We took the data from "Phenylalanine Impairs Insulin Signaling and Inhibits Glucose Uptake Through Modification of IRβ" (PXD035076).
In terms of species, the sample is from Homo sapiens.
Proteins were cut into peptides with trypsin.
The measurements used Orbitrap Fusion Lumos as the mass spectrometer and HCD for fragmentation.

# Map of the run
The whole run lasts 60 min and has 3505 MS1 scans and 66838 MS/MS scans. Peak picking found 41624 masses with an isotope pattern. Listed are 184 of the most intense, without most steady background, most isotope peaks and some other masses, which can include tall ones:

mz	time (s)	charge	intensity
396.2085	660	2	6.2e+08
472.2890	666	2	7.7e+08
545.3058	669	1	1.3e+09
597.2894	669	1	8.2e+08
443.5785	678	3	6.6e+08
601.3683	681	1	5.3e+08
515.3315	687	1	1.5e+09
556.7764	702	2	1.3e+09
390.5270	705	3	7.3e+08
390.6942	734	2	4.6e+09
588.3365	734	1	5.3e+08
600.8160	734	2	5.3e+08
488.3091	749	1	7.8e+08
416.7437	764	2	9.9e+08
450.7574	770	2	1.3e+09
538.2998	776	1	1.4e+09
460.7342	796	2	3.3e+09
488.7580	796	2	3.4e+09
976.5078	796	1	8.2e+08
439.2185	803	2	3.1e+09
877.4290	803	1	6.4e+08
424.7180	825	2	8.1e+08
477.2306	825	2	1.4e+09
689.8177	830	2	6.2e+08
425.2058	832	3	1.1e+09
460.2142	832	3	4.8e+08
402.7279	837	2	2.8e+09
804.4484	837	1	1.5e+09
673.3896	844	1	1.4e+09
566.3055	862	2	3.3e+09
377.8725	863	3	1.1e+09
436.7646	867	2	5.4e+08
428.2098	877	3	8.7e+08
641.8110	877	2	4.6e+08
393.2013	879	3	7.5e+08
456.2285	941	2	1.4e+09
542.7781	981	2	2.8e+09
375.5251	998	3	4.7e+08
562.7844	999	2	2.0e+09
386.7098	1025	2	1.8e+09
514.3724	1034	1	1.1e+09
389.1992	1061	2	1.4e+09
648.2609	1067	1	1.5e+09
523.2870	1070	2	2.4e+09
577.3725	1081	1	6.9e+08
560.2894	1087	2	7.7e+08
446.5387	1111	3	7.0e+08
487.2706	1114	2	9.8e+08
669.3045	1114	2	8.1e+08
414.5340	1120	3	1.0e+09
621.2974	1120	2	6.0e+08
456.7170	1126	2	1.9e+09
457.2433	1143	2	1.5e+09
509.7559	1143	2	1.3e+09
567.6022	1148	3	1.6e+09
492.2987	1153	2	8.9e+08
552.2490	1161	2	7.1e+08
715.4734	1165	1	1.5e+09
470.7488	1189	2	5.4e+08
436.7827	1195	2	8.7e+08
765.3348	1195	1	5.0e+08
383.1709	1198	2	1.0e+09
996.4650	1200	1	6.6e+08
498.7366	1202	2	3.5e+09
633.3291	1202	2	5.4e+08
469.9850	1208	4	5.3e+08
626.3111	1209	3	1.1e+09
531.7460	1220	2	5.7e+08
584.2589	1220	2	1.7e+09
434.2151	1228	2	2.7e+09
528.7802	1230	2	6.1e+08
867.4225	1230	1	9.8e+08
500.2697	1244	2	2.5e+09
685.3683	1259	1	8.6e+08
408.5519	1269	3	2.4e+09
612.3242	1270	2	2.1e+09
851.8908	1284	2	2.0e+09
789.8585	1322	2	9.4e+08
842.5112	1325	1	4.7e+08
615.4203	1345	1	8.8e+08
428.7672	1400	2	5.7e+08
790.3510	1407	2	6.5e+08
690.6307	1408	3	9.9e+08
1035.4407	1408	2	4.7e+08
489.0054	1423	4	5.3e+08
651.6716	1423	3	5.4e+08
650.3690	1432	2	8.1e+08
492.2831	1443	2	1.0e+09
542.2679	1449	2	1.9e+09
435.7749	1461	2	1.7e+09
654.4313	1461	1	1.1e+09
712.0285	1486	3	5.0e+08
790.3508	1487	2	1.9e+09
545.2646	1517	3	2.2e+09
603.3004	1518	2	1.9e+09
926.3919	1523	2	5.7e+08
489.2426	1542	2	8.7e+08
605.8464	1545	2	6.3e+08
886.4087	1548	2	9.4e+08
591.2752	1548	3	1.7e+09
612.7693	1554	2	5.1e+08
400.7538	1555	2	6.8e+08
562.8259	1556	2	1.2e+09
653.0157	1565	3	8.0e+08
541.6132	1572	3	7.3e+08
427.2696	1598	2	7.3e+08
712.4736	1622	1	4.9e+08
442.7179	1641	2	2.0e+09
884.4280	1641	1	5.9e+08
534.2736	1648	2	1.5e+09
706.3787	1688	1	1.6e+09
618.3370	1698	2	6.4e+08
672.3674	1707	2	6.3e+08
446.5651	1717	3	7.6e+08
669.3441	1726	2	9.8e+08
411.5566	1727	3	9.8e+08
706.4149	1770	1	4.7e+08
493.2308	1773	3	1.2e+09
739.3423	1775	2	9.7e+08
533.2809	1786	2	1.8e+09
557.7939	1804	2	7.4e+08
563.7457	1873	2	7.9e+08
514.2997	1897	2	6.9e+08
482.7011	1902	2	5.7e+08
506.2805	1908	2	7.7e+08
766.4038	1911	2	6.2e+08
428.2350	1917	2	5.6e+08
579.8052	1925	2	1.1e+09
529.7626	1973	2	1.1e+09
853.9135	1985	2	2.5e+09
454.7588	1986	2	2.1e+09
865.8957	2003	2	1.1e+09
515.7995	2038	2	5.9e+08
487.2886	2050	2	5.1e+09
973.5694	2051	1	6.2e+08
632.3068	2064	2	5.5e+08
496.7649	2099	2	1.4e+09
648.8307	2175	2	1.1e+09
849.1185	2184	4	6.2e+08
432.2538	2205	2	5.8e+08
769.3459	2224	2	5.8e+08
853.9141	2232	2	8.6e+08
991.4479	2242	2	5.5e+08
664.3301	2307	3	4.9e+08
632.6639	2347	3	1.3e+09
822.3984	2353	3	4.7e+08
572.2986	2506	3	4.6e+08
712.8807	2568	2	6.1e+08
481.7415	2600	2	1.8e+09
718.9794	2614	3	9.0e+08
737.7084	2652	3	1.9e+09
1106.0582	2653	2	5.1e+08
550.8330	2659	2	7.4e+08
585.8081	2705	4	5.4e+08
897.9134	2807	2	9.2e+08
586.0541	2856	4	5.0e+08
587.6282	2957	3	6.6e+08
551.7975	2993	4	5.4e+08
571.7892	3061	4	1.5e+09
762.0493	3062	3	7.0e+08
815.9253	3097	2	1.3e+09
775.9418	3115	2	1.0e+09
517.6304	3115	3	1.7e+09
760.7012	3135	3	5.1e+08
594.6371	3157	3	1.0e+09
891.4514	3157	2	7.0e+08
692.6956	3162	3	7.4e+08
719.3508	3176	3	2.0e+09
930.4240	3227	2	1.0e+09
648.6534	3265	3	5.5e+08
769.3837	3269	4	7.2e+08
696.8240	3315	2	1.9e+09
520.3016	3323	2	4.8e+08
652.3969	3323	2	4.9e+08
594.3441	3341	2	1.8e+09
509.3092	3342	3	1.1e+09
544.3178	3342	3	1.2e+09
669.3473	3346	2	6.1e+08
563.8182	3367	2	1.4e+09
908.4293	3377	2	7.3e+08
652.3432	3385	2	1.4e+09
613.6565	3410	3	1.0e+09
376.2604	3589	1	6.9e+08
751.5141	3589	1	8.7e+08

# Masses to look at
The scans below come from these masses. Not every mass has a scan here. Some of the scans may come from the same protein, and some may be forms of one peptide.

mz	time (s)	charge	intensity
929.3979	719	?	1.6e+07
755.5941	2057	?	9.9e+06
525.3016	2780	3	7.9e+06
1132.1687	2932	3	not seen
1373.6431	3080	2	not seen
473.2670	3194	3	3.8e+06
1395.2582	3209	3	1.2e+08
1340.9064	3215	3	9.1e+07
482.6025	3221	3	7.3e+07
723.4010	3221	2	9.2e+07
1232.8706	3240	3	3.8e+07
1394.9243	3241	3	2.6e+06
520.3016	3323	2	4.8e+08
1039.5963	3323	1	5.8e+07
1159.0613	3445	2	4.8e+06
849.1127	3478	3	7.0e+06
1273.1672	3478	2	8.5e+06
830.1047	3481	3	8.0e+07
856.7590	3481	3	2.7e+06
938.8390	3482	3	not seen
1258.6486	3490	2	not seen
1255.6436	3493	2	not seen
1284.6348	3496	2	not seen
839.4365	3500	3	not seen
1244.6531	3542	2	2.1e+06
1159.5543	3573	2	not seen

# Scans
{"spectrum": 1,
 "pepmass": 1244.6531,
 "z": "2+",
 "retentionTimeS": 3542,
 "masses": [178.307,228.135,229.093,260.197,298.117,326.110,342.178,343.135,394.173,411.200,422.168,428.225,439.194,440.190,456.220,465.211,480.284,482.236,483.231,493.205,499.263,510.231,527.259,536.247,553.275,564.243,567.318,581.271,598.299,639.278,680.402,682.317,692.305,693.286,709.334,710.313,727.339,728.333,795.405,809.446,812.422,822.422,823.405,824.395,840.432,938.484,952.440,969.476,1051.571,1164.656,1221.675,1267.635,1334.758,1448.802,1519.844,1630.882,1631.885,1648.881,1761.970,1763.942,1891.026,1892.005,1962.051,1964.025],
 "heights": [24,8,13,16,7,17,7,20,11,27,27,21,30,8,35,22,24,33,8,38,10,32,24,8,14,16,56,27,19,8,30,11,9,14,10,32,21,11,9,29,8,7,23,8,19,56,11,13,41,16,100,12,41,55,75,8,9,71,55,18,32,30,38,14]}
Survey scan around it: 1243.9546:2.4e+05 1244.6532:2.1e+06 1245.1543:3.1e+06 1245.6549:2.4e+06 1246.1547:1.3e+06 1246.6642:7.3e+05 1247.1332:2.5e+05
Best candidate: GGNNLAAELEANLGLIEEISGYLK
Probability correct: 99%
Protein: Insulin receptor (INSR, P06213)
Annotated peaks:
ion	m/z
internal NL	228.135
b3	229.093
y2	260.197
b4-17	326.110
internal NNL	342.178
b4	343.135
a5	428.225
b5-17	439.194
b5	456.220
y4	480.284
a6	499.263
b6-17	510.231
b6	527.259
y5	567.318
b7-17	581.271
b7	598.299
y6	680.402
b8-18	709.334
b8-17	710.313
b8	727.339
y7	809.446
b9-18	822.422
b9-17	823.405
b9	840.432
y8	938.484
b10-17	952.440
b10	969.476
y9	1051.571
y10	1164.656
y11	1221.675
b13	1267.635
y12	1334.758
y13	1448.802
y14	1519.844
y15-18	1630.882
y15-18+i	1631.885
y15	1648.881
y16	1761.970
y17	1891.026
y18	1962.051

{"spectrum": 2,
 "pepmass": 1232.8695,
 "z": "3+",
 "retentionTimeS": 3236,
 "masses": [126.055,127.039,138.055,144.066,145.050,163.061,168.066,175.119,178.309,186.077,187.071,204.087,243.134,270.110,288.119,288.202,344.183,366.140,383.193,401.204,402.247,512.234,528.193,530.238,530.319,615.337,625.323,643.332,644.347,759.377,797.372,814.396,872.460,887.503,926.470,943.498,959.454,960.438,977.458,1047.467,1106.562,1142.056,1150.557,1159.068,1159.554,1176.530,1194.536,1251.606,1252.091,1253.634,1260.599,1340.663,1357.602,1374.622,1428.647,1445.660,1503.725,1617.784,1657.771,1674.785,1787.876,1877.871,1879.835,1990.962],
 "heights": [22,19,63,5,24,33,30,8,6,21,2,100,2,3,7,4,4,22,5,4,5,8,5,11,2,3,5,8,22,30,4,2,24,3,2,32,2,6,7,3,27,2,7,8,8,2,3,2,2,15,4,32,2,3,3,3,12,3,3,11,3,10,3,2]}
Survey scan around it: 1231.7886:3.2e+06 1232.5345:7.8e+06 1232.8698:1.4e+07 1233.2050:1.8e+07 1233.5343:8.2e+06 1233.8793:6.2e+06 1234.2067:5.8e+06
Best candidate: GETLEIGN[+1378.4757]YSFYALDNQNLR isolated at M+1
Probability correct: 90%
Protein: Insulin receptor (INSR, P06213)
Annotated peaks:
ion	m/z
HexNAc fragment oxonium	138.055
HexNAc fragment oxonium	144.066
HexNAc-2H2O oxonium	168.066
y1	175.119
HexNAc-H2O oxonium	186.077
b2	187.071
HexNAc oxonium	204.087
internal LE	243.134
b3-18	270.110
b3	288.119
y2	288.202
internal ETL	344.183
HexHexNAc oxonium	366.140
b4-18	383.193
b4	401.204
y3	402.247
b5-18	512.234
Hex2HexNAc oxonium	528.193
a6	615.337
b6-18	625.323
b6	643.332
y5	644.347
y6	759.377
b8-17	797.372
b8	814.396
y7	872.460
y8-17	926.470
y8	943.498
b9-18	959.454
b9-17	960.438
b9	977.458
b10-17	1047.467
y9	1106.562
Y0^2	1159.068
b11-17	1194.536
y10	1253.634
Y1^2	1260.599
y11	1340.663
b12-17	1357.602
b12	1374.622
b13-17	1428.647
b13	1445.660
y12	1503.725
y14-17	1657.771
y14	1674.785
y15	1787.876

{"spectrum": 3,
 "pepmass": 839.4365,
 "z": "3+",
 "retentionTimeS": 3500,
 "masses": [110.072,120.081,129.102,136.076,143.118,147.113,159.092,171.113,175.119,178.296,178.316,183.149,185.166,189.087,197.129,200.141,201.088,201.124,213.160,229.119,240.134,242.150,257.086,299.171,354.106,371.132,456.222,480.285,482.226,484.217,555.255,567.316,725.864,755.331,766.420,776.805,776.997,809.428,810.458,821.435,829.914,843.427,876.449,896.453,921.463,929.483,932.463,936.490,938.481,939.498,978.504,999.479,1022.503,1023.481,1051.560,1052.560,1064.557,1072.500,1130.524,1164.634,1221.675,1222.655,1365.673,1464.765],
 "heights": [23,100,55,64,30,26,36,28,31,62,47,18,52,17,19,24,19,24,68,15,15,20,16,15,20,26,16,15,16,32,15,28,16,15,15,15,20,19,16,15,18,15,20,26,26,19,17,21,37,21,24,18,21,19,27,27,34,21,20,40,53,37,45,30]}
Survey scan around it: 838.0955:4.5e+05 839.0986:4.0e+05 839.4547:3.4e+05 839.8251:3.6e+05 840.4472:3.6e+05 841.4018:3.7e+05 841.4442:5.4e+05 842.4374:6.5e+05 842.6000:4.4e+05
Compared with scan 1, this peptide measures about 28.00 Da heavier. Recurring here: scan 1's y4, y5, y7, y8, y9, y10 and y11. Shifted by that mass: that scan's b3 to 257.086, b4 to 371.132, b5 to 484.217, b6 to 555.255, b8 to 755.331.
Best candidate: [+27.9949]-GGNNLAAELEANLGLIEEISGYLK
Probability correct: 75%
Other possibilities: none of these 25%
Protein: Insulin receptor (INSR, P06213), if the peptide is right
Annotated peaks:
ion	m/z
y1-18	129.102
immonium Y	136.076
y1	147.113
b3	257.086
internal NLA	299.171
b4-17	354.106
b4	371.132
a5	456.222
y4	480.285
b5	484.217
b6	555.255
y5	567.316
b8	755.331
y7	809.428
y8-17	921.463
y8	938.481
y9	1051.560
y9+i	1052.560
y10	1164.634
y11	1221.675

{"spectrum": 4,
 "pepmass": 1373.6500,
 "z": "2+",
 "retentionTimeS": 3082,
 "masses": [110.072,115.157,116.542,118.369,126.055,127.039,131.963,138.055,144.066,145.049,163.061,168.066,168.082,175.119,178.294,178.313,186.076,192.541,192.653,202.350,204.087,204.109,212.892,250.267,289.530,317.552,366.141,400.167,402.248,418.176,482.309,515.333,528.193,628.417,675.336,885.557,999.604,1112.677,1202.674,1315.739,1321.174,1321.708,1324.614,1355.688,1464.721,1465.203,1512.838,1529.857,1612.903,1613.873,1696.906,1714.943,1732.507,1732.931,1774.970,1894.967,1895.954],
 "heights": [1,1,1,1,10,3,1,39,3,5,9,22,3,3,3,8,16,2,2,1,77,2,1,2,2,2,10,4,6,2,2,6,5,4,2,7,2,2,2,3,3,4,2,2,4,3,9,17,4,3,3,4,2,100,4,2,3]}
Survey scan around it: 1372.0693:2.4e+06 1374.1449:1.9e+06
Best candidate: GC[+57.0215]TVINGSLIINIR plus an N-glycan near 1216 Da; its composition is open
Probability correct: 90%
Protein: Insulin receptor (INSR, P06213)
Annotated peaks:
ion	m/z
HexNAc fragment oxonium	138.055
HexNAc fragment oxonium	144.066
HexNAc-2H2O oxonium	168.066
y1	175.119
HexNAc-H2O oxonium	186.076
HexNAc oxonium	204.087
HexHexNAc oxonium	366.141
b4-18	400.167
y3	402.248
b4	418.176
y4	515.333
Hex2HexNAc oxonium	528.193
y5	628.417
y8	885.557
y9	999.604
y10	1112.677
Y0	1529.857
Y1	1732.931

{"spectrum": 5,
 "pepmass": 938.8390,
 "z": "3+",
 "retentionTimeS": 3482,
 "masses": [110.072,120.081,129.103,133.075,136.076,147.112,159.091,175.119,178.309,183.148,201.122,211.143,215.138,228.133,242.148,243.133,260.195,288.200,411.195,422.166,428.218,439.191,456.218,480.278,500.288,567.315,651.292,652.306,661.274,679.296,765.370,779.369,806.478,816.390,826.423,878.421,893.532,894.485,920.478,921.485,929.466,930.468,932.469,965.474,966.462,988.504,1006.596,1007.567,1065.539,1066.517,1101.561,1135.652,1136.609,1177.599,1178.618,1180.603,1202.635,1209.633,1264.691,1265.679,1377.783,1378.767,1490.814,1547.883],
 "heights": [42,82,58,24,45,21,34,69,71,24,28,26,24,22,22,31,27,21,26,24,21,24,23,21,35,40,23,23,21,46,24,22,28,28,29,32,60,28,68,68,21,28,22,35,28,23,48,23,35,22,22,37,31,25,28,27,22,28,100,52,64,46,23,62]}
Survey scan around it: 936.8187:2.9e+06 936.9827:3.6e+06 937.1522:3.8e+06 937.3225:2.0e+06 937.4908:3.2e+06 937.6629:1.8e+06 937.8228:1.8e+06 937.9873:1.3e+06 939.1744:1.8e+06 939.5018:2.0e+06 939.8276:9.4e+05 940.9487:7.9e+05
Best candidate: GGNNLAAELEANLGLIEEISGYLK[+57.0215]IR
Probability correct: 35%
Other possibilities: none of these 65%
Protein: Insulin receptor (INSR, P06213), if the peptide is right
Annotated peaks:
ion	m/z
immonium Y	136.076
y1	175.119
y2	288.200
b5-17	439.191
b5	456.218
y6	806.478
y7	893.532
y8	1006.596
y9	1135.652
y10	1264.691
y11	1377.783
y13	1547.883

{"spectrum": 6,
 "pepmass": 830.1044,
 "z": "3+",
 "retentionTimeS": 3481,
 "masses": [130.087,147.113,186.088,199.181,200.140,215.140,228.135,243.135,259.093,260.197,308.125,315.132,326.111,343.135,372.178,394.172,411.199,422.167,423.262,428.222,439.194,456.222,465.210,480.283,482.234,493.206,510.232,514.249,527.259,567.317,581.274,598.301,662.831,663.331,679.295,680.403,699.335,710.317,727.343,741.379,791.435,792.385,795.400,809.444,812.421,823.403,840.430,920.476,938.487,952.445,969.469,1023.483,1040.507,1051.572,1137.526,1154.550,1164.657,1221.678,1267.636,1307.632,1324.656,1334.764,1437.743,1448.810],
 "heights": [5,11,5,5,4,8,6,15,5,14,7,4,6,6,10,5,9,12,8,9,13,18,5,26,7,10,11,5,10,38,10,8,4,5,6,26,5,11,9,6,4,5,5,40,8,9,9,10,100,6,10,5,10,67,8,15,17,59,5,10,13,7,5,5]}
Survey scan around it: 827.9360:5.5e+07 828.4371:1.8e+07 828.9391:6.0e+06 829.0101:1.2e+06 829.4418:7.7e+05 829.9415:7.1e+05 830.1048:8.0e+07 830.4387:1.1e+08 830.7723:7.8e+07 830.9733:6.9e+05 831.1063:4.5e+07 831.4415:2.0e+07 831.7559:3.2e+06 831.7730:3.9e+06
The same neutral mass as scan 1, at another charge. Recurring here: that scan's y6, y7, y8, y9, y10, y11, y12 and y13.
Best candidate: GGNNLAAELEANLGLIEEISGYLK
Probability correct: 99%
Protein: Insulin receptor (INSR, P06213)
Annotated peaks:
ion	m/z
y1-17	130.087
y1	147.113
internal AN	186.088
internal NL-28	200.140
internal EL-28	215.140
internal NL	228.135
internal EL	243.135
internal EE	259.093
y2	260.197
internal SGY	308.125
internal EAN	315.132
b4-17	326.111
b4	343.135
internal ELE	372.178
y3	423.262
b5-17	439.194
b5	456.222
y4	480.283
b6-17	510.232
b6	527.259
y5	567.317
b7-17	581.274
b7	598.301
y6	680.403
b8-17	710.317
b8	727.343
y7-18	791.435
y7	809.444
b9-17	823.403
b9	840.430
y8-18	920.476
y8	938.487
b10-17	952.445
b10	969.469
b11-17	1023.483
b11	1040.507
y9	1051.572
b12-17	1137.526
b12	1154.550
y10	1164.657
y11	1221.678
b13	1267.636
b14-17	1307.632
b14	1324.656
y12	1334.764
b15	1437.743
y13	1448.810

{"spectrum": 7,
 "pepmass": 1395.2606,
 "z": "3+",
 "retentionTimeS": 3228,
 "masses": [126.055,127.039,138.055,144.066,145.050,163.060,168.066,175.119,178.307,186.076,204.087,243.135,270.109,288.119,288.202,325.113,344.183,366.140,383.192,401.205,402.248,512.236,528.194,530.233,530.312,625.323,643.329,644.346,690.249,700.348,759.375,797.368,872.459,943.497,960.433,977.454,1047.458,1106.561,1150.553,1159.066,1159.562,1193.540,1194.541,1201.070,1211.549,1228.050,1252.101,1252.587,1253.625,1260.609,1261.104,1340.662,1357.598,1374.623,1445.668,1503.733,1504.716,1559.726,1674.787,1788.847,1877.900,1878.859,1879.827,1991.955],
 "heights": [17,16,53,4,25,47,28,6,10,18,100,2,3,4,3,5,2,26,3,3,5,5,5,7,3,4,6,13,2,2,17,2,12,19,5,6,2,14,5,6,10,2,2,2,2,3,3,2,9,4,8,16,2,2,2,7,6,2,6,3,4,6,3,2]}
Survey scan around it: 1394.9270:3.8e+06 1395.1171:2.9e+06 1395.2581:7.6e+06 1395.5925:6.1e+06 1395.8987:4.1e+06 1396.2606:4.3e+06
Best candidate: GETLEIGN[+1864.6342]YSFYALDNQNLR isolated at M+2
Probability correct: 90%
Protein: Insulin receptor (INSR, P06213)
Annotated peaks:
ion	m/z
HexNAc fragment oxonium	138.055
HexNAc fragment oxonium	144.066
HexNAc-2H2O oxonium	168.066
y1	175.119
HexNAc-H2O oxonium	186.076
HexNAc oxonium	204.087
internal LE	243.135
b3-18	270.109
b3	288.119
y2	288.202
internal ETL	344.183
HexHexNAc oxonium	366.140
b4-18	383.192
b4	401.205
y3	402.248
b5-18	512.236
Hex2HexNAc oxonium	528.194
y4	530.312
b6-18	625.323
b6	643.329
y5	644.346
b7	700.348
y6	759.375
b8-17	797.368
y7	872.459
y8	943.497
b9-17	960.433
b9	977.454
b10-17	1047.458
y9	1106.561
Y0^2	1159.066
Y0^2+i	1159.562
b11-18	1193.540
b11-17	1194.541
b11	1211.549
y10	1253.625
Y1^2	1260.609
Y1^2+i	1261.104
y11	1340.662
b12-17	1357.598
b12	1374.623
b13	1445.668
y12	1503.733
y14	1674.787

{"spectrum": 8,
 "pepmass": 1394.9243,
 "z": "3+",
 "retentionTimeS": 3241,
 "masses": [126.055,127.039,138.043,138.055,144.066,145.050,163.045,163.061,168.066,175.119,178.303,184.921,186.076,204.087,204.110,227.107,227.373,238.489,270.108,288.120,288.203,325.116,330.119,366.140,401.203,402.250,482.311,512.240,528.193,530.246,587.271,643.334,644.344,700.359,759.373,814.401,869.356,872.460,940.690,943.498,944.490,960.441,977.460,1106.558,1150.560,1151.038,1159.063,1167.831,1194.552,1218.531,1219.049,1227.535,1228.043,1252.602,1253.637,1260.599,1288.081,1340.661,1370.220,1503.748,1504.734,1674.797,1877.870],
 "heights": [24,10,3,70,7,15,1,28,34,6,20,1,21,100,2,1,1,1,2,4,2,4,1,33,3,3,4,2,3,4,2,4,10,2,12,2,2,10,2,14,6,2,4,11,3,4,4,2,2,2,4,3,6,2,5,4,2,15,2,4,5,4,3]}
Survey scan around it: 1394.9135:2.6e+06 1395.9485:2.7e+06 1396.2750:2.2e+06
Best candidate: GETLEIGN[+1864.6342]YSFYALDNQNLR isolated at M+1
Probability correct: 90%
Protein: Insulin receptor (INSR, P06213)
Annotated peaks:
ion	m/z
HexNAc fragment oxonium	138.055
HexNAc fragment oxonium	144.066
HexNAc-2H2O oxonium	168.066
y1	175.119
HexNAc-H2O oxonium	186.076
HexNAc oxonium	204.087
b3-18	270.108
b3	288.120
y2	288.203
HexHexNAc oxonium	366.140
b4	401.203
y3	402.250
b5-18	512.240
Hex2HexNAc oxonium	528.193
b5	530.246
b6	643.334
y5	644.344
b7	700.359
y6	759.373
b8	814.401
y7	872.460
y8	943.498
b9-17	960.441
b9	977.460
y9	1106.558
Y0^2	1159.063
b11-17	1194.552
y10	1253.637
Y1^2	1260.599
y11	1340.661
y12	1503.748
y14	1674.797

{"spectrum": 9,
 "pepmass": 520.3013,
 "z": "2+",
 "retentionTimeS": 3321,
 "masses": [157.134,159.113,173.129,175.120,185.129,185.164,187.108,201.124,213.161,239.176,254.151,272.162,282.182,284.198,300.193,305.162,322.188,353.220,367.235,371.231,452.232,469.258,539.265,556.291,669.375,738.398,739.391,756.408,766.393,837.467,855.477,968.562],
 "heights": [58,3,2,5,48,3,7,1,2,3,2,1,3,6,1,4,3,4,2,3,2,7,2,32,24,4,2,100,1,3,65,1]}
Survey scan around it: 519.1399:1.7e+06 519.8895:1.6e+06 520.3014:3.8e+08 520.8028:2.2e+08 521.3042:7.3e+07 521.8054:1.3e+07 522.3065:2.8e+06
Best candidate: ALVSLSFFR
Probability correct: 99%
Protein: Insulin receptor (INSR, P06213)
Annotated peaks:
ion	m/z
a2	157.134
internal VS-28	159.113
internal SL-28	173.129
y1	175.120
b2	185.129
internal LV-28	185.164
internal VS	187.108
internal SL	201.124
internal LV	213.161
internal LVS-18	282.182
b3	284.198
internal LVS	300.193
y2-17	305.162
y2	322.188
b4-18	353.220
b4	371.231
y3-17	452.232
y3	469.258
y4-17	539.265
y4	556.291
y5	669.375
y6-18	738.398
y6	756.408
y7-18	837.467
y7	855.477
y8	968.562

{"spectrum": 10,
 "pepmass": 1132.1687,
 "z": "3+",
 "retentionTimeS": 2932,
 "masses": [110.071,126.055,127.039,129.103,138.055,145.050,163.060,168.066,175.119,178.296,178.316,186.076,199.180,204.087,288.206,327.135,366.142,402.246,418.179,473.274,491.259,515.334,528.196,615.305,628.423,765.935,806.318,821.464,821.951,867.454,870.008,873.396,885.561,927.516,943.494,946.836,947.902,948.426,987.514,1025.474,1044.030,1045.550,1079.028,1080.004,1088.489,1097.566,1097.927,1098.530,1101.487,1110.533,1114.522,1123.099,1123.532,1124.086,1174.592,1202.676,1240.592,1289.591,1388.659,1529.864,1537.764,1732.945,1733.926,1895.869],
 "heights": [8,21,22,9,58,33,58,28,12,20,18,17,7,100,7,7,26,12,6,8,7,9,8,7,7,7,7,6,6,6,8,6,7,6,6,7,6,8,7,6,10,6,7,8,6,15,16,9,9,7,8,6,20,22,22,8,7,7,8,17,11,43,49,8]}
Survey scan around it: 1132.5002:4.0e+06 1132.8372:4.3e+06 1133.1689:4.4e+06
Best candidate: GC[+57.0215]TVIN[+1864.6342]GSLIINIR
Probability correct: 90%
Protein: Insulin receptor (INSR, P06213)
Annotated peaks:
ion	m/z
HexNAc fragment oxonium	138.055
HexNAc-2H2O oxonium	168.066
y1	175.119
HexNAc-H2O oxonium	186.076
HexNAc oxonium	204.087
y2	288.206
HexHexNAc oxonium	366.142
y3	402.246
b4	418.179
y4	515.334
Hex2HexNAc oxonium	528.196
y5	628.423
y8	885.561
Y0	1529.864
Y1	1732.945

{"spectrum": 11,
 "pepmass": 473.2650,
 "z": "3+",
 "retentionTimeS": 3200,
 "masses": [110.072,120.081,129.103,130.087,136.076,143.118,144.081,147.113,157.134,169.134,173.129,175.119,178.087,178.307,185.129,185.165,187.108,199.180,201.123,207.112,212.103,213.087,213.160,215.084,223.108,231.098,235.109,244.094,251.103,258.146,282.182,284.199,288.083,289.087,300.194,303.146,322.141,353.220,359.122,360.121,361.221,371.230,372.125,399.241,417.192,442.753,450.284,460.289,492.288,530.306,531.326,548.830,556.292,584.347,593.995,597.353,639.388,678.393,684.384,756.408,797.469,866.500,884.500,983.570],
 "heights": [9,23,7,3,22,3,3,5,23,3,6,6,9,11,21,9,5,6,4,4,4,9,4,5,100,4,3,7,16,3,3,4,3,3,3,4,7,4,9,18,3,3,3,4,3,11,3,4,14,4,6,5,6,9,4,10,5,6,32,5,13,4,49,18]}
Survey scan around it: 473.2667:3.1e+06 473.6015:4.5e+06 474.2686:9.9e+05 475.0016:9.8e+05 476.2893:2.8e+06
Best candidate: SYALVSLSFFRK
Probability correct: 99%
Protein: Insulin receptor (INSR, P06213)
Annotated peaks:
ion	m/z
immonium F	120.081
y1-18	129.103
y1-17	130.087
immonium Y	136.076
y1	147.113
internal AL-28	157.134
internal SL-28	173.129
internal AL	185.129
internal LV-28	185.165
internal VS	187.108
internal SL	201.123
internal YA-28	207.112
internal LV	213.160
a2	223.108
internal YA	235.109
b2	251.103
internal LVS-18	282.182
internal ALV	284.199
internal LVS	300.194
b3	322.141
internal ALVS	371.230
y6^2	399.241
y7^2	442.753
y3	450.284
y8^2	492.288
y9^2	548.830
y10^2	584.347
y4	597.353
y5	684.384
y6	797.469
y7	884.500
y8	983.570

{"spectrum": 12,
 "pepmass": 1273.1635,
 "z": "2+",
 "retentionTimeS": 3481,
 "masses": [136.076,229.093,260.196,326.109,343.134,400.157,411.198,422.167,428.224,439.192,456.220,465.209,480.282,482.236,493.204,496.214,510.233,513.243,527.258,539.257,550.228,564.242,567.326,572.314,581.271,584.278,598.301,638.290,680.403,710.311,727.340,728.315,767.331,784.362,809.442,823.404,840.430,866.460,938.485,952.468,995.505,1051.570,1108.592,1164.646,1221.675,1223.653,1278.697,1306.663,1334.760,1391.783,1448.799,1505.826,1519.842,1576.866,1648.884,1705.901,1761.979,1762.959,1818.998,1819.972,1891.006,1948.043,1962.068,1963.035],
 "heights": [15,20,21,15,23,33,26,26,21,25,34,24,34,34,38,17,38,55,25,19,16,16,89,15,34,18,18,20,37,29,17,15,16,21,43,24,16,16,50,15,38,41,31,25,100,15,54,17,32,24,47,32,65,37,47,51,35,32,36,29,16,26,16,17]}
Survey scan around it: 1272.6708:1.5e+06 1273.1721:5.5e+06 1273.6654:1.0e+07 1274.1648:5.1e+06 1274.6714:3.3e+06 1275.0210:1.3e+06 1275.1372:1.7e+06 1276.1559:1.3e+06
Best candidate: unknown

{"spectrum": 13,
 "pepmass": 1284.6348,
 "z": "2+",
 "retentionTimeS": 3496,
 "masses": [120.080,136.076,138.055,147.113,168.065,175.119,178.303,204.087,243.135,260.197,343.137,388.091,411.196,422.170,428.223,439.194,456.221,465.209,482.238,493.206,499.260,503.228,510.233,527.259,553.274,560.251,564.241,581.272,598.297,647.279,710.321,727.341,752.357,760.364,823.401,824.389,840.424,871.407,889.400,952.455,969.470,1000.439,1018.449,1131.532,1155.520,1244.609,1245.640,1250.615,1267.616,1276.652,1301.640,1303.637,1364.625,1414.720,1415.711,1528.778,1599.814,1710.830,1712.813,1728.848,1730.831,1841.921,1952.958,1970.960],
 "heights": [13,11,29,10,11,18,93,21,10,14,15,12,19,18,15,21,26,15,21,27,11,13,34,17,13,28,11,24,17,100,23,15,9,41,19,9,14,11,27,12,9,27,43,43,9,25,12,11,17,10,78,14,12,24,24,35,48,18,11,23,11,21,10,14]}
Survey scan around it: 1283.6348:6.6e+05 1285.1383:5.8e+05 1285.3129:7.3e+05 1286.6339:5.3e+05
Compared with scan 1, the neutral mass is about 79.96 Da heavier. Recurring here: scan 1's b5, b6, b7, b8, b9, b10, b13 and y2. Moved by the same mass: scan 1's y4 to 560.251, y5 to 647.279, y6 to 760.364, y7 to 889.400, y8 to 1018.449.
Best candidate: GGNNLAAELEANLGLIEEISGY[+79.9663]LK
Probability correct: 99%
Protein: Insulin receptor (INSR, P06213)
Annotated peaks:
ion	m/z
immonium Y	136.076
y1	147.113
internal EL	243.135
y2	260.197
b4	343.137
internal SGY[+79.9663]	388.091
a5	428.223
b5-17	439.194
b5	456.221
a6	499.260
y3	503.228
b6-17	510.233
b6	527.259
y4	560.251
b7-17	581.272
b7	598.297
y5	647.279
b8-17	710.321
b8	727.341
y6	760.364
b9-17	823.401
b9	840.424
y7-18	871.407
y7	889.400
b10	969.470
y8-18	1000.439
y8	1018.449
y9	1131.532
y10	1244.609
b13-17	1250.615
b13	1267.616
y11	1301.640
y12	1414.720
y12+i	1415.711
y13	1528.778
y14	1599.814
y15-18	1710.830
y15	1728.848
y16	1841.921
y17-18	1952.958
y17	1970.960

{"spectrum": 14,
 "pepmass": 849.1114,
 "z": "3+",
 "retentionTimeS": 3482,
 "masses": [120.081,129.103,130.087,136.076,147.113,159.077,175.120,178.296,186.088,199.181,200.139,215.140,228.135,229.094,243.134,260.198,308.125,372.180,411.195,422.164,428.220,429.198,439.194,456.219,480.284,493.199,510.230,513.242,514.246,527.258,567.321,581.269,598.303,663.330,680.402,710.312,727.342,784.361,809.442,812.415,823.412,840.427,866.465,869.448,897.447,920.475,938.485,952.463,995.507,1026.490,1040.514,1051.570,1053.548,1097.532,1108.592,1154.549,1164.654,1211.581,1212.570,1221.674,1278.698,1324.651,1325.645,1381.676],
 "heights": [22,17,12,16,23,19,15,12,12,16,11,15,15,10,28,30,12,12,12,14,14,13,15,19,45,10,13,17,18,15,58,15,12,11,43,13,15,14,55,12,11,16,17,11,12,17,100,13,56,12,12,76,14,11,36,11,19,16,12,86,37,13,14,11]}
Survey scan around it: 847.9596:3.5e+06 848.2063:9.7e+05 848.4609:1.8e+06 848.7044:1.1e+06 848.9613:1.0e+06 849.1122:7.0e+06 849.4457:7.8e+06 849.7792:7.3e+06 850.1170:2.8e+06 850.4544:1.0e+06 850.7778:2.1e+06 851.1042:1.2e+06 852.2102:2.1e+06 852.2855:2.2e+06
Compared with scan 1, the neutral mass is about 57.02 Da heavier. The peaks in common include scan 1's y4, y5, y6, y7, y8, y9, y10 and y11. Shifted by that mass: scan 1's b10 to 1026.490, b13 to 1324.651.
Best candidate: GGNNLAAELE[+57.0215]ANLGLIEEISGYLK
Probability correct: 55%
Other possibilities: GGNNLAAE[+57.0215]LEANLGLIEEISGYLK 15%; none of these 30%
Protein: Insulin receptor (INSR, P06213), if the peptide is right
Annotated peaks, taking the likeliest candidate:
ion	m/z
y1-18	129.103
y1-17	130.087
immonium Y	136.076
y1	147.113
internal AN	186.088
internal NL-28	200.139
internal EL-28	215.140
internal NL	228.135
b3	229.094
internal EL	243.134
y2	260.198
internal SGY	308.125
internal IEE	372.180
internal ELE[+57.0215]	429.198
b5-17	439.194
b5	456.219
y4	480.284
b6-17	510.230
b6	527.258
y5	567.321
b7-17	581.269
b7	598.303
y6	680.402
b8-17	710.312
b8	727.342
y7	809.442
b9	840.427
y8-18	920.475
y8	938.485
b10	1026.490
y9	1051.570
b11	1097.532
y10	1164.654
b12	1211.581
y11	1221.674
b13	1324.651
b13+i	1325.645
b14	1381.676

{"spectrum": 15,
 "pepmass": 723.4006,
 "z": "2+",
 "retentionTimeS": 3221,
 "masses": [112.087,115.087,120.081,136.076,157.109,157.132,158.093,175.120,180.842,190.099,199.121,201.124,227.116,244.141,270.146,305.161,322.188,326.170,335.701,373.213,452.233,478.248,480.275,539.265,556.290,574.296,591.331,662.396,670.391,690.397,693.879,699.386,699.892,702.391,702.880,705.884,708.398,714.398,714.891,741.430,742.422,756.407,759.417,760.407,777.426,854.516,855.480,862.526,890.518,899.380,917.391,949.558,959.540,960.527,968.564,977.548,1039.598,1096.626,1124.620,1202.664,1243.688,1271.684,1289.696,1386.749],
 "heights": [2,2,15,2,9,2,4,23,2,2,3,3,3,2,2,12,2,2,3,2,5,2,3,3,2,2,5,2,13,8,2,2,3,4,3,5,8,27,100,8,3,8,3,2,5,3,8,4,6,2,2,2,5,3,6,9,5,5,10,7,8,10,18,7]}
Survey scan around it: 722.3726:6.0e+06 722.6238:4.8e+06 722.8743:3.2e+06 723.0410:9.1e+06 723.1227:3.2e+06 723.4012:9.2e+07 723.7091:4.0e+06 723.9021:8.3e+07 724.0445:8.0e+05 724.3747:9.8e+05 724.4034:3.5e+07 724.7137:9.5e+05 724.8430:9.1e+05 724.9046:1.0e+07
Relative to scan 9, this peptide measures about 406.20 Da heavier. Recurring here: scan 9's y1, y2, y4, y6, y7 and y8. Moved by the same mass: that scan's b2 to 591.331 (b5 here), b3 to 690.397 (b6 here), b4 to 777.426 (b7 here).
Best candidate: RSYALVSLSFFR
Probability correct: 99%
Protein: Insulin receptor (INSR, P06213)
Annotated peaks:
ion	m/z
immonium R-17	112.087
immonium F	120.081
immonium Y	136.076
y1-18	157.109
y1-17	158.093
y1	175.120
internal SL	201.124
b2-17	227.116
b2	244.141
y2-17	305.161
y2	322.188
y3-17	452.233
b4	478.248
b9-18^2	480.275
y4-17	539.265
y4	556.290
b5-17	574.296
b5	591.331
b6	690.397
prec-18^2	714.398
prec-17^2	714.891
y6	756.407
b7-18	759.417
b7-17	760.407
b7	777.426
y7	855.480
b8	890.518
a9	949.558
b9-18	959.540
b9-17	960.527
y8	968.564
b9	977.548
y9	1039.598
a10	1096.626
b10	1124.620
y10	1202.664
a11	1243.688
b11	1271.684
y11	1289.696

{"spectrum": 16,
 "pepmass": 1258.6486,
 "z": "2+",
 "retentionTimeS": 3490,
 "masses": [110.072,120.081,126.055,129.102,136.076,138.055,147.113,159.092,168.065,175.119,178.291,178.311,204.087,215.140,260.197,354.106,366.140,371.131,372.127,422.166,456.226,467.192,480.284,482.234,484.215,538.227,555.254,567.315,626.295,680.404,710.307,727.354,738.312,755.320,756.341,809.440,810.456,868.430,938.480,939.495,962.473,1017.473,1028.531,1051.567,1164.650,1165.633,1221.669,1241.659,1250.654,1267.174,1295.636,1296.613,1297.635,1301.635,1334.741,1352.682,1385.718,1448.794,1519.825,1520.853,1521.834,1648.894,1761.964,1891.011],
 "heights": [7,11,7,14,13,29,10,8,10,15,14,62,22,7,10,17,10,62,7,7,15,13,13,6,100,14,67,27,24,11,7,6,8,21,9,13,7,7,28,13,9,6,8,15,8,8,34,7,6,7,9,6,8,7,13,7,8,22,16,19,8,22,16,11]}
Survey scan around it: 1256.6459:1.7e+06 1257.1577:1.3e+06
Compared with scan 1, the neutral mass is about 27.99 Da heavier. Recurring here: scan 1's y10, y11, y12, y13, y14, y15, y16 and y17. Shifted by that mass: that scan's b4 to 371.131, b5 to 484.215, b6 to 555.254, b7 to 626.295, b8 to 755.320.
Best candidate: [+27.9949]-GGNNLAAELEANLGLIEEISGYLK
Probability correct: 85%
Other possibilities: none of these 15%
Protein: Insulin receptor (INSR, P06213)
Annotated peaks:
ion	m/z
y1-18	129.102
immonium Y	136.076
y1	147.113
y2	260.197
b4-17	354.106
b4	371.131
b5-17	467.192
y4	480.284
b5	484.215
b6-17	538.227
b6	555.254
y5	567.315
b7	626.295
y6	680.404
b8-17	738.312
b8	755.320
y7	809.440
b9	868.430
y8	938.480
y9	1051.567
y10	1164.650
y11	1221.669
b13	1295.636
y12	1334.741
y13	1448.794
y14	1519.825
y15	1648.894
y16	1761.964
y17	1891.011

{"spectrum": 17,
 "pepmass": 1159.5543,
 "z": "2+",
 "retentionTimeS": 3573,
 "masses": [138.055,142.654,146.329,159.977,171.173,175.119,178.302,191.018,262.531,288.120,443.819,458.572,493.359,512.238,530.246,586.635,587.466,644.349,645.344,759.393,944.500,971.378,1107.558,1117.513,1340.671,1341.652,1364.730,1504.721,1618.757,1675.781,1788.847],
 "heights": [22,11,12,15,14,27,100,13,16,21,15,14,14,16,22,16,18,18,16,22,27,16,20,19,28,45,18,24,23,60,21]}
Best candidate: GETLEIGNYSFYALDN[+0.9840]QNLR
Probability correct: 45%
Other possibilities: GETLEIGNYSFYALDNQN[+0.9840]LR 15%; GETLEIGNYSFYALDNQ[+0.9840]NLR 15%; none of these 25%
Protein: Insulin receptor (INSR, P06213), if the peptide is right
Annotated peaks, taking the likeliest candidate:
ion	m/z
y1	175.119
b3	288.120
b5-18	512.238
b5	530.246
y5	645.344
y8	944.500
y9	1107.558
y11	1341.652
y12	1504.721
y13	1618.757
y14	1675.781
y15	1788.847

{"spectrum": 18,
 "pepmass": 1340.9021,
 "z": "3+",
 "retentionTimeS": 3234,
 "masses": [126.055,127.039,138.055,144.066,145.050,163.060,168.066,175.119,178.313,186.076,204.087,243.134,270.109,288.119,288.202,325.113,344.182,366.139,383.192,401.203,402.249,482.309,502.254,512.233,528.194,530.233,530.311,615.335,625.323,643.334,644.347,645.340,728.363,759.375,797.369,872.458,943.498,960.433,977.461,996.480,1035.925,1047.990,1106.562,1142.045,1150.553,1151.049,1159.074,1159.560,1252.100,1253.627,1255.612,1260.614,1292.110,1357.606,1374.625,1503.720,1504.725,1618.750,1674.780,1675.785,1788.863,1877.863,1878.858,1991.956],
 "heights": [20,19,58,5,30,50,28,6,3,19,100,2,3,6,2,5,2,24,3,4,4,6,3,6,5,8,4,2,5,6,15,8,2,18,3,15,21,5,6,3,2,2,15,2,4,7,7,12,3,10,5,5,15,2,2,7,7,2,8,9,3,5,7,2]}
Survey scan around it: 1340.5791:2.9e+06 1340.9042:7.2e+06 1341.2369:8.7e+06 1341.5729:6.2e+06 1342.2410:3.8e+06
Best candidate: no reliable match

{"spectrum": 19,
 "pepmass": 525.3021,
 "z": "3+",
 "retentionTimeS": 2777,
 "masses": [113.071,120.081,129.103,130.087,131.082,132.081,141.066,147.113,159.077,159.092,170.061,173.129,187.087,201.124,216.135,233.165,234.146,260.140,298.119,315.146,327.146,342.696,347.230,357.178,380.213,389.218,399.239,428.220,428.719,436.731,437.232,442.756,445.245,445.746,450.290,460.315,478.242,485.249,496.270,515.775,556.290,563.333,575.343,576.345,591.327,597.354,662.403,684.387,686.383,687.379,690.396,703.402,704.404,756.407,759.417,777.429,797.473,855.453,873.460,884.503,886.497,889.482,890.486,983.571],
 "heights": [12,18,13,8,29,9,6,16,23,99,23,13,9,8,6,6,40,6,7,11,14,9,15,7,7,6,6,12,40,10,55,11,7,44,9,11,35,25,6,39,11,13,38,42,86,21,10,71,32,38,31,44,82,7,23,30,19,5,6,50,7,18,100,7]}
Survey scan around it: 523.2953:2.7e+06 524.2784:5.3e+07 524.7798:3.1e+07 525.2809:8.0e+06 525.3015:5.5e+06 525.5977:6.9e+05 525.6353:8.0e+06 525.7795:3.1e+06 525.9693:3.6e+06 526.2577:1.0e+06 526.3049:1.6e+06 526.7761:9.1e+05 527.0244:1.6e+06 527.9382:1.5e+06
Compared with scan 15, the neutral mass is about 128.10 Da heavier. Recurring here: that scan's b4, b5, b6 and b7. Shifted by that mass: scan 15's y4 to 684.387 (y5 here), y6 to 884.503 (y7 here), y7 to 983.571 (y8 here).
Best candidate: RSYALVSLSFFRK
Probability correct: 99%
Protein: Insulin receptor (INSR, P06213)
Annotated peaks:
ion	m/z
immonium F	120.081
y1-18	129.103
y1-17	130.087
y1	147.113
y5^2	342.696
b7-18^2	380.213
b7^2	389.218
y6^2	399.239
y7^2	442.756
b4	478.242
a5	563.333
y10-18^2	575.343
b5	591.327
y4	597.354
a6	662.403
y5	684.387
b6	690.396
b7-18	759.417
b7	777.429
y6	797.473
y7	884.503
y8	983.571

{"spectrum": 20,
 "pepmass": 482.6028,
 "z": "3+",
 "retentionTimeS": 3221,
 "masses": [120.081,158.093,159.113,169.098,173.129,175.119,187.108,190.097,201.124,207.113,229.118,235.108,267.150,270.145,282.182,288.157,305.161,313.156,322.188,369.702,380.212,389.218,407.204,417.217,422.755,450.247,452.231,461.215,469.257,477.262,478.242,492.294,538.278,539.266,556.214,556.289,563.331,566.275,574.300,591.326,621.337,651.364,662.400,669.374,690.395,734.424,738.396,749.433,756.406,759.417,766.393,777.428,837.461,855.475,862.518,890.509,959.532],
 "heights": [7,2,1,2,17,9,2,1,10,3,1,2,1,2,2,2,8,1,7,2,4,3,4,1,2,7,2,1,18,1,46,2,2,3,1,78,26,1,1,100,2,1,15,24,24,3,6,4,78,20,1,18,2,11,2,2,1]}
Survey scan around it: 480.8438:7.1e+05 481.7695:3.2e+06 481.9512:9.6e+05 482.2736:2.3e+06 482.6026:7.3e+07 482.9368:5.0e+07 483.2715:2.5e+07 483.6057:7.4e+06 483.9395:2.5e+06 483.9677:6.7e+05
Same neutral mass as scan 15, at another charge and at about the same time. The peaks in common include scan 15's b6, b7, b8, y1, y2, y4, y6 and y7.
Best candidate: RSYALVSLSFFR
Probability correct: 99%
Protein: Insulin receptor (INSR, P06213)
Annotated peaks:
ion	m/z
immonium F	120.081
y1-17	158.093
internal VS-28	159.113
internal VS-18	169.098
internal SL-28	173.129
y1	175.119
internal VS	187.108
internal SL	201.124
internal YA-28	207.113
internal YA	235.108
internal SLS-18	270.145
internal SLS	288.157
y2-17	305.161
y2	322.188
y6-18^2	369.702
b7-18^2	380.212
b7^2	389.218
b3	407.204
a4	450.247
y3-17	452.231
b4-17	461.215
y3	469.257
b4	478.242
y4-18	538.278
y4-17	539.266
y4	556.289
a5	563.331
b5-17	574.300
b5	591.326
y5-18	651.364
a6	662.400
y5	669.374
b6	690.395
y6-18	738.396
a7	749.433
y6	756.406
b7-18	759.417
b7	777.428
y7-18	837.461
y7	855.475
a8	862.518
b8	890.509
b9-18	959.532

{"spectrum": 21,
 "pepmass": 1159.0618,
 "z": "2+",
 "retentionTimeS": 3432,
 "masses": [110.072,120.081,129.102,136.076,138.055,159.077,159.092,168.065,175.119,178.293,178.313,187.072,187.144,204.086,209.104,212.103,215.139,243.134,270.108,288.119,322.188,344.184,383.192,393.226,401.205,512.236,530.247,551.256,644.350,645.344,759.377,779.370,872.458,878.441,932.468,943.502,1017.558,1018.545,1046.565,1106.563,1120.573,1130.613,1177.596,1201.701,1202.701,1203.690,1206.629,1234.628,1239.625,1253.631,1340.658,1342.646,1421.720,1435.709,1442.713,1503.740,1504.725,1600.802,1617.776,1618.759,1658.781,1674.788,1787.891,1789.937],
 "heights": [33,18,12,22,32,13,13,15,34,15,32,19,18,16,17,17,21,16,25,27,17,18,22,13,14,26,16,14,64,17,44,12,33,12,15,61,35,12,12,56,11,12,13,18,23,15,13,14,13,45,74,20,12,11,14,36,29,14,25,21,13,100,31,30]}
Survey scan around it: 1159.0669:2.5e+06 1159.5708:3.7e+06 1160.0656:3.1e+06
Best candidate: GETLEIGNYSFYALDNQNLR
Probability correct: 99%
Protein: Insulin receptor (INSR, P06213)
Annotated peaks:
ion	m/z
immonium F	120.081
immonium Y	136.076
a2	159.077
y1	175.119
b2	187.072
internal TL-28	187.144
internal TL	215.139
internal LE	243.134
b3-18	270.108
b3	288.119
internal ETL	344.184
b4-18	383.192
b4	401.205
b5-18	512.236
b5	530.247
y5	644.350
y6	759.377
y7	872.458
y8	943.502
y9	1106.563
y10	1253.631
y11	1340.658
y12	1503.740
y13	1617.776
y14	1674.788
y15	1787.891

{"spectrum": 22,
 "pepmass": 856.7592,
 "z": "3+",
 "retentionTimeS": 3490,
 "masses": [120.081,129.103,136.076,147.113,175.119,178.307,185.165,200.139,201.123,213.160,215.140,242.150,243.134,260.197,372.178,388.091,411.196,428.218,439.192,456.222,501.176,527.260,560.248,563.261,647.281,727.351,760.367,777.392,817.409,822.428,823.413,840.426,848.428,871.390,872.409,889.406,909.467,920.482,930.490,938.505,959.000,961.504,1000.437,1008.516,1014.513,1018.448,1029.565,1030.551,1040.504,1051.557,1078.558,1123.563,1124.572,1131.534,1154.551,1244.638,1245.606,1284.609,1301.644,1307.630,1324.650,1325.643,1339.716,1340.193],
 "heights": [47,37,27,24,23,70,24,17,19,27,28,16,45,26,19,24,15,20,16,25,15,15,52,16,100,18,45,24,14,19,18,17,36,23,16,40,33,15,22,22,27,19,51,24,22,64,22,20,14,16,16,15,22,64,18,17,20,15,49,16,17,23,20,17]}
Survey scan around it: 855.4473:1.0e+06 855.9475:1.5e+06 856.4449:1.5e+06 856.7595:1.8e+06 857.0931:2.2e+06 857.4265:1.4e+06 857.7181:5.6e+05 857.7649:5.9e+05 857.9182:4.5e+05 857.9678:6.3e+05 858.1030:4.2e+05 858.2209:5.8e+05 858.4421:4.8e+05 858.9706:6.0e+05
The same neutral mass as scan 13, in a different charge state and at about the same time. Recurring here: that scan's y2, y4, y5, y6, y7, y8, y9 and y11.
Best candidate: GGNNLAAELEANLGLIEEISGY[+79.9663]LK
Probability correct: 99%
Protein: Insulin receptor (INSR, P06213)
Annotated peaks:
ion	m/z
y1-18	129.103
immonium Y	136.076
y1	147.113
internal IS	201.123
internal EL-28	215.140
internal EL	243.134
y2	260.197
y6-17^2	372.178
internal SGY[+79.9663]	388.091
internal LEAN	428.218
b5-17	439.192
b5	456.222
internal ISGY[+79.9663]	501.176
b6	527.260
y4	560.248
y5	647.281
b8	727.351
y6	760.367
b9	840.426
y7-18	871.390
y7	889.406
y8-18	1000.437
y8	1018.448
b11	1040.504
y9	1131.534
b12	1154.551
y10	1244.638
y11-17	1284.609
y11	1301.644
b14-17	1307.630
b14	1324.650
b14+i	1325.643

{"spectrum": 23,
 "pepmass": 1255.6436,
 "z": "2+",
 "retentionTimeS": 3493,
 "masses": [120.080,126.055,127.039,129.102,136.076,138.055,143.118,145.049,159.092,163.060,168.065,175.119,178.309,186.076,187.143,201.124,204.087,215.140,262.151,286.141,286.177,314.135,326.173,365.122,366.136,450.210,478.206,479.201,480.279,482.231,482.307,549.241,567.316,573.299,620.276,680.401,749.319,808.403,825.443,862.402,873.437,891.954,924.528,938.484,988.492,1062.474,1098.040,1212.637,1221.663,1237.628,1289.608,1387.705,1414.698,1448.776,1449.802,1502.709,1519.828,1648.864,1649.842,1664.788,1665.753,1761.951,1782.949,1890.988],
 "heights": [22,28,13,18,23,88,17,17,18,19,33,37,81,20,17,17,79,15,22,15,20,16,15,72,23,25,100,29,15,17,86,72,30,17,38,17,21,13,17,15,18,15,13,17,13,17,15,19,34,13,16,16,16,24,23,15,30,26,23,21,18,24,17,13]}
Best candidate: no confident match

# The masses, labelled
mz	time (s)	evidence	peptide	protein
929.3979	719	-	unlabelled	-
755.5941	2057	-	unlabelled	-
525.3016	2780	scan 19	RSYALVSLSFFRK	INSR
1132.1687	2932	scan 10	GC[+57.0215]TVIN[+1864.6342]GSLIINIR	INSR
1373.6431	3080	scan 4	GC[+57.0215]TVINGSLIINIR, glycosylated (about 1216 Da of glycan, composition uncertain)	INSR
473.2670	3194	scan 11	SYALVSLSFFRK	INSR
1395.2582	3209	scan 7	GETLEIGN[+1864.6342]YSFYALDNQNLR isolated at M+2	INSR
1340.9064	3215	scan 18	unlabelled	-
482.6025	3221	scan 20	RSYALVSLSFFR	INSR
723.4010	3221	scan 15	RSYALVSLSFFR	INSR
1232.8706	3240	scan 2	GETLEIGN[+1378.4757]YSFYALDNQNLR isolated at M+1	INSR
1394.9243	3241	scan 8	GETLEIGN[+1864.6342]YSFYALDNQNLR isolated at M+1	INSR
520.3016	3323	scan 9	ALVSLSFFR	INSR
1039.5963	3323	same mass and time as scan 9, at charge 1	ALVSLSFFR	INSR
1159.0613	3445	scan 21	GETLEIGNYSFYALDNQNLR	INSR
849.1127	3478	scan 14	GGNNLAAELE[+57.0215]ANLGLIEEISGYLK (uncertain)	INSR, if the peptide is right
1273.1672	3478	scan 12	unlabelled	-
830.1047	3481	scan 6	GGNNLAAELEANLGLIEEISGYLK	INSR
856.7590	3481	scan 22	GGNNLAAELEANLGLIEEISGY[+79.9663]LK	INSR
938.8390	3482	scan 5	GGNNLAAELEANLGLIEEISGYLK[+57.0215]IR (only a guess)	INSR, if the peptide is right
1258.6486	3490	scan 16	[+27.9949]-GGNNLAAELEANLGLIEEISGYLK	INSR
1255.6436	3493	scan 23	unlabelled	-
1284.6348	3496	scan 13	GGNNLAAELEANLGLIEEISGY[+79.9663]LK	INSR
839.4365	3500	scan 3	[+27.9949]-GGNNLAAELEANLGLIEEISGYLK (uncertain)	INSR, if the peptide is right
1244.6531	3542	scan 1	GGNNLAAELEANLGLIEEISGYLK	INSR
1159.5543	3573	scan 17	GETLEIGNYSFYALDN[+0.9840]QNLR (only a guess)	INSR, if the peptide is right

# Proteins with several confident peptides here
- Scans 1, 2, 4, 6, 7, 8, 9, 10, 11, 13, 15, 16, 19, 20, 21 and 22: 7 peptides of Insulin receptor (INSR, P06213). These scans cover residues 359-396, 399-411 and 417-436 of its 1382 residues. Scans 3, 5, 14 and 17 may belong here too.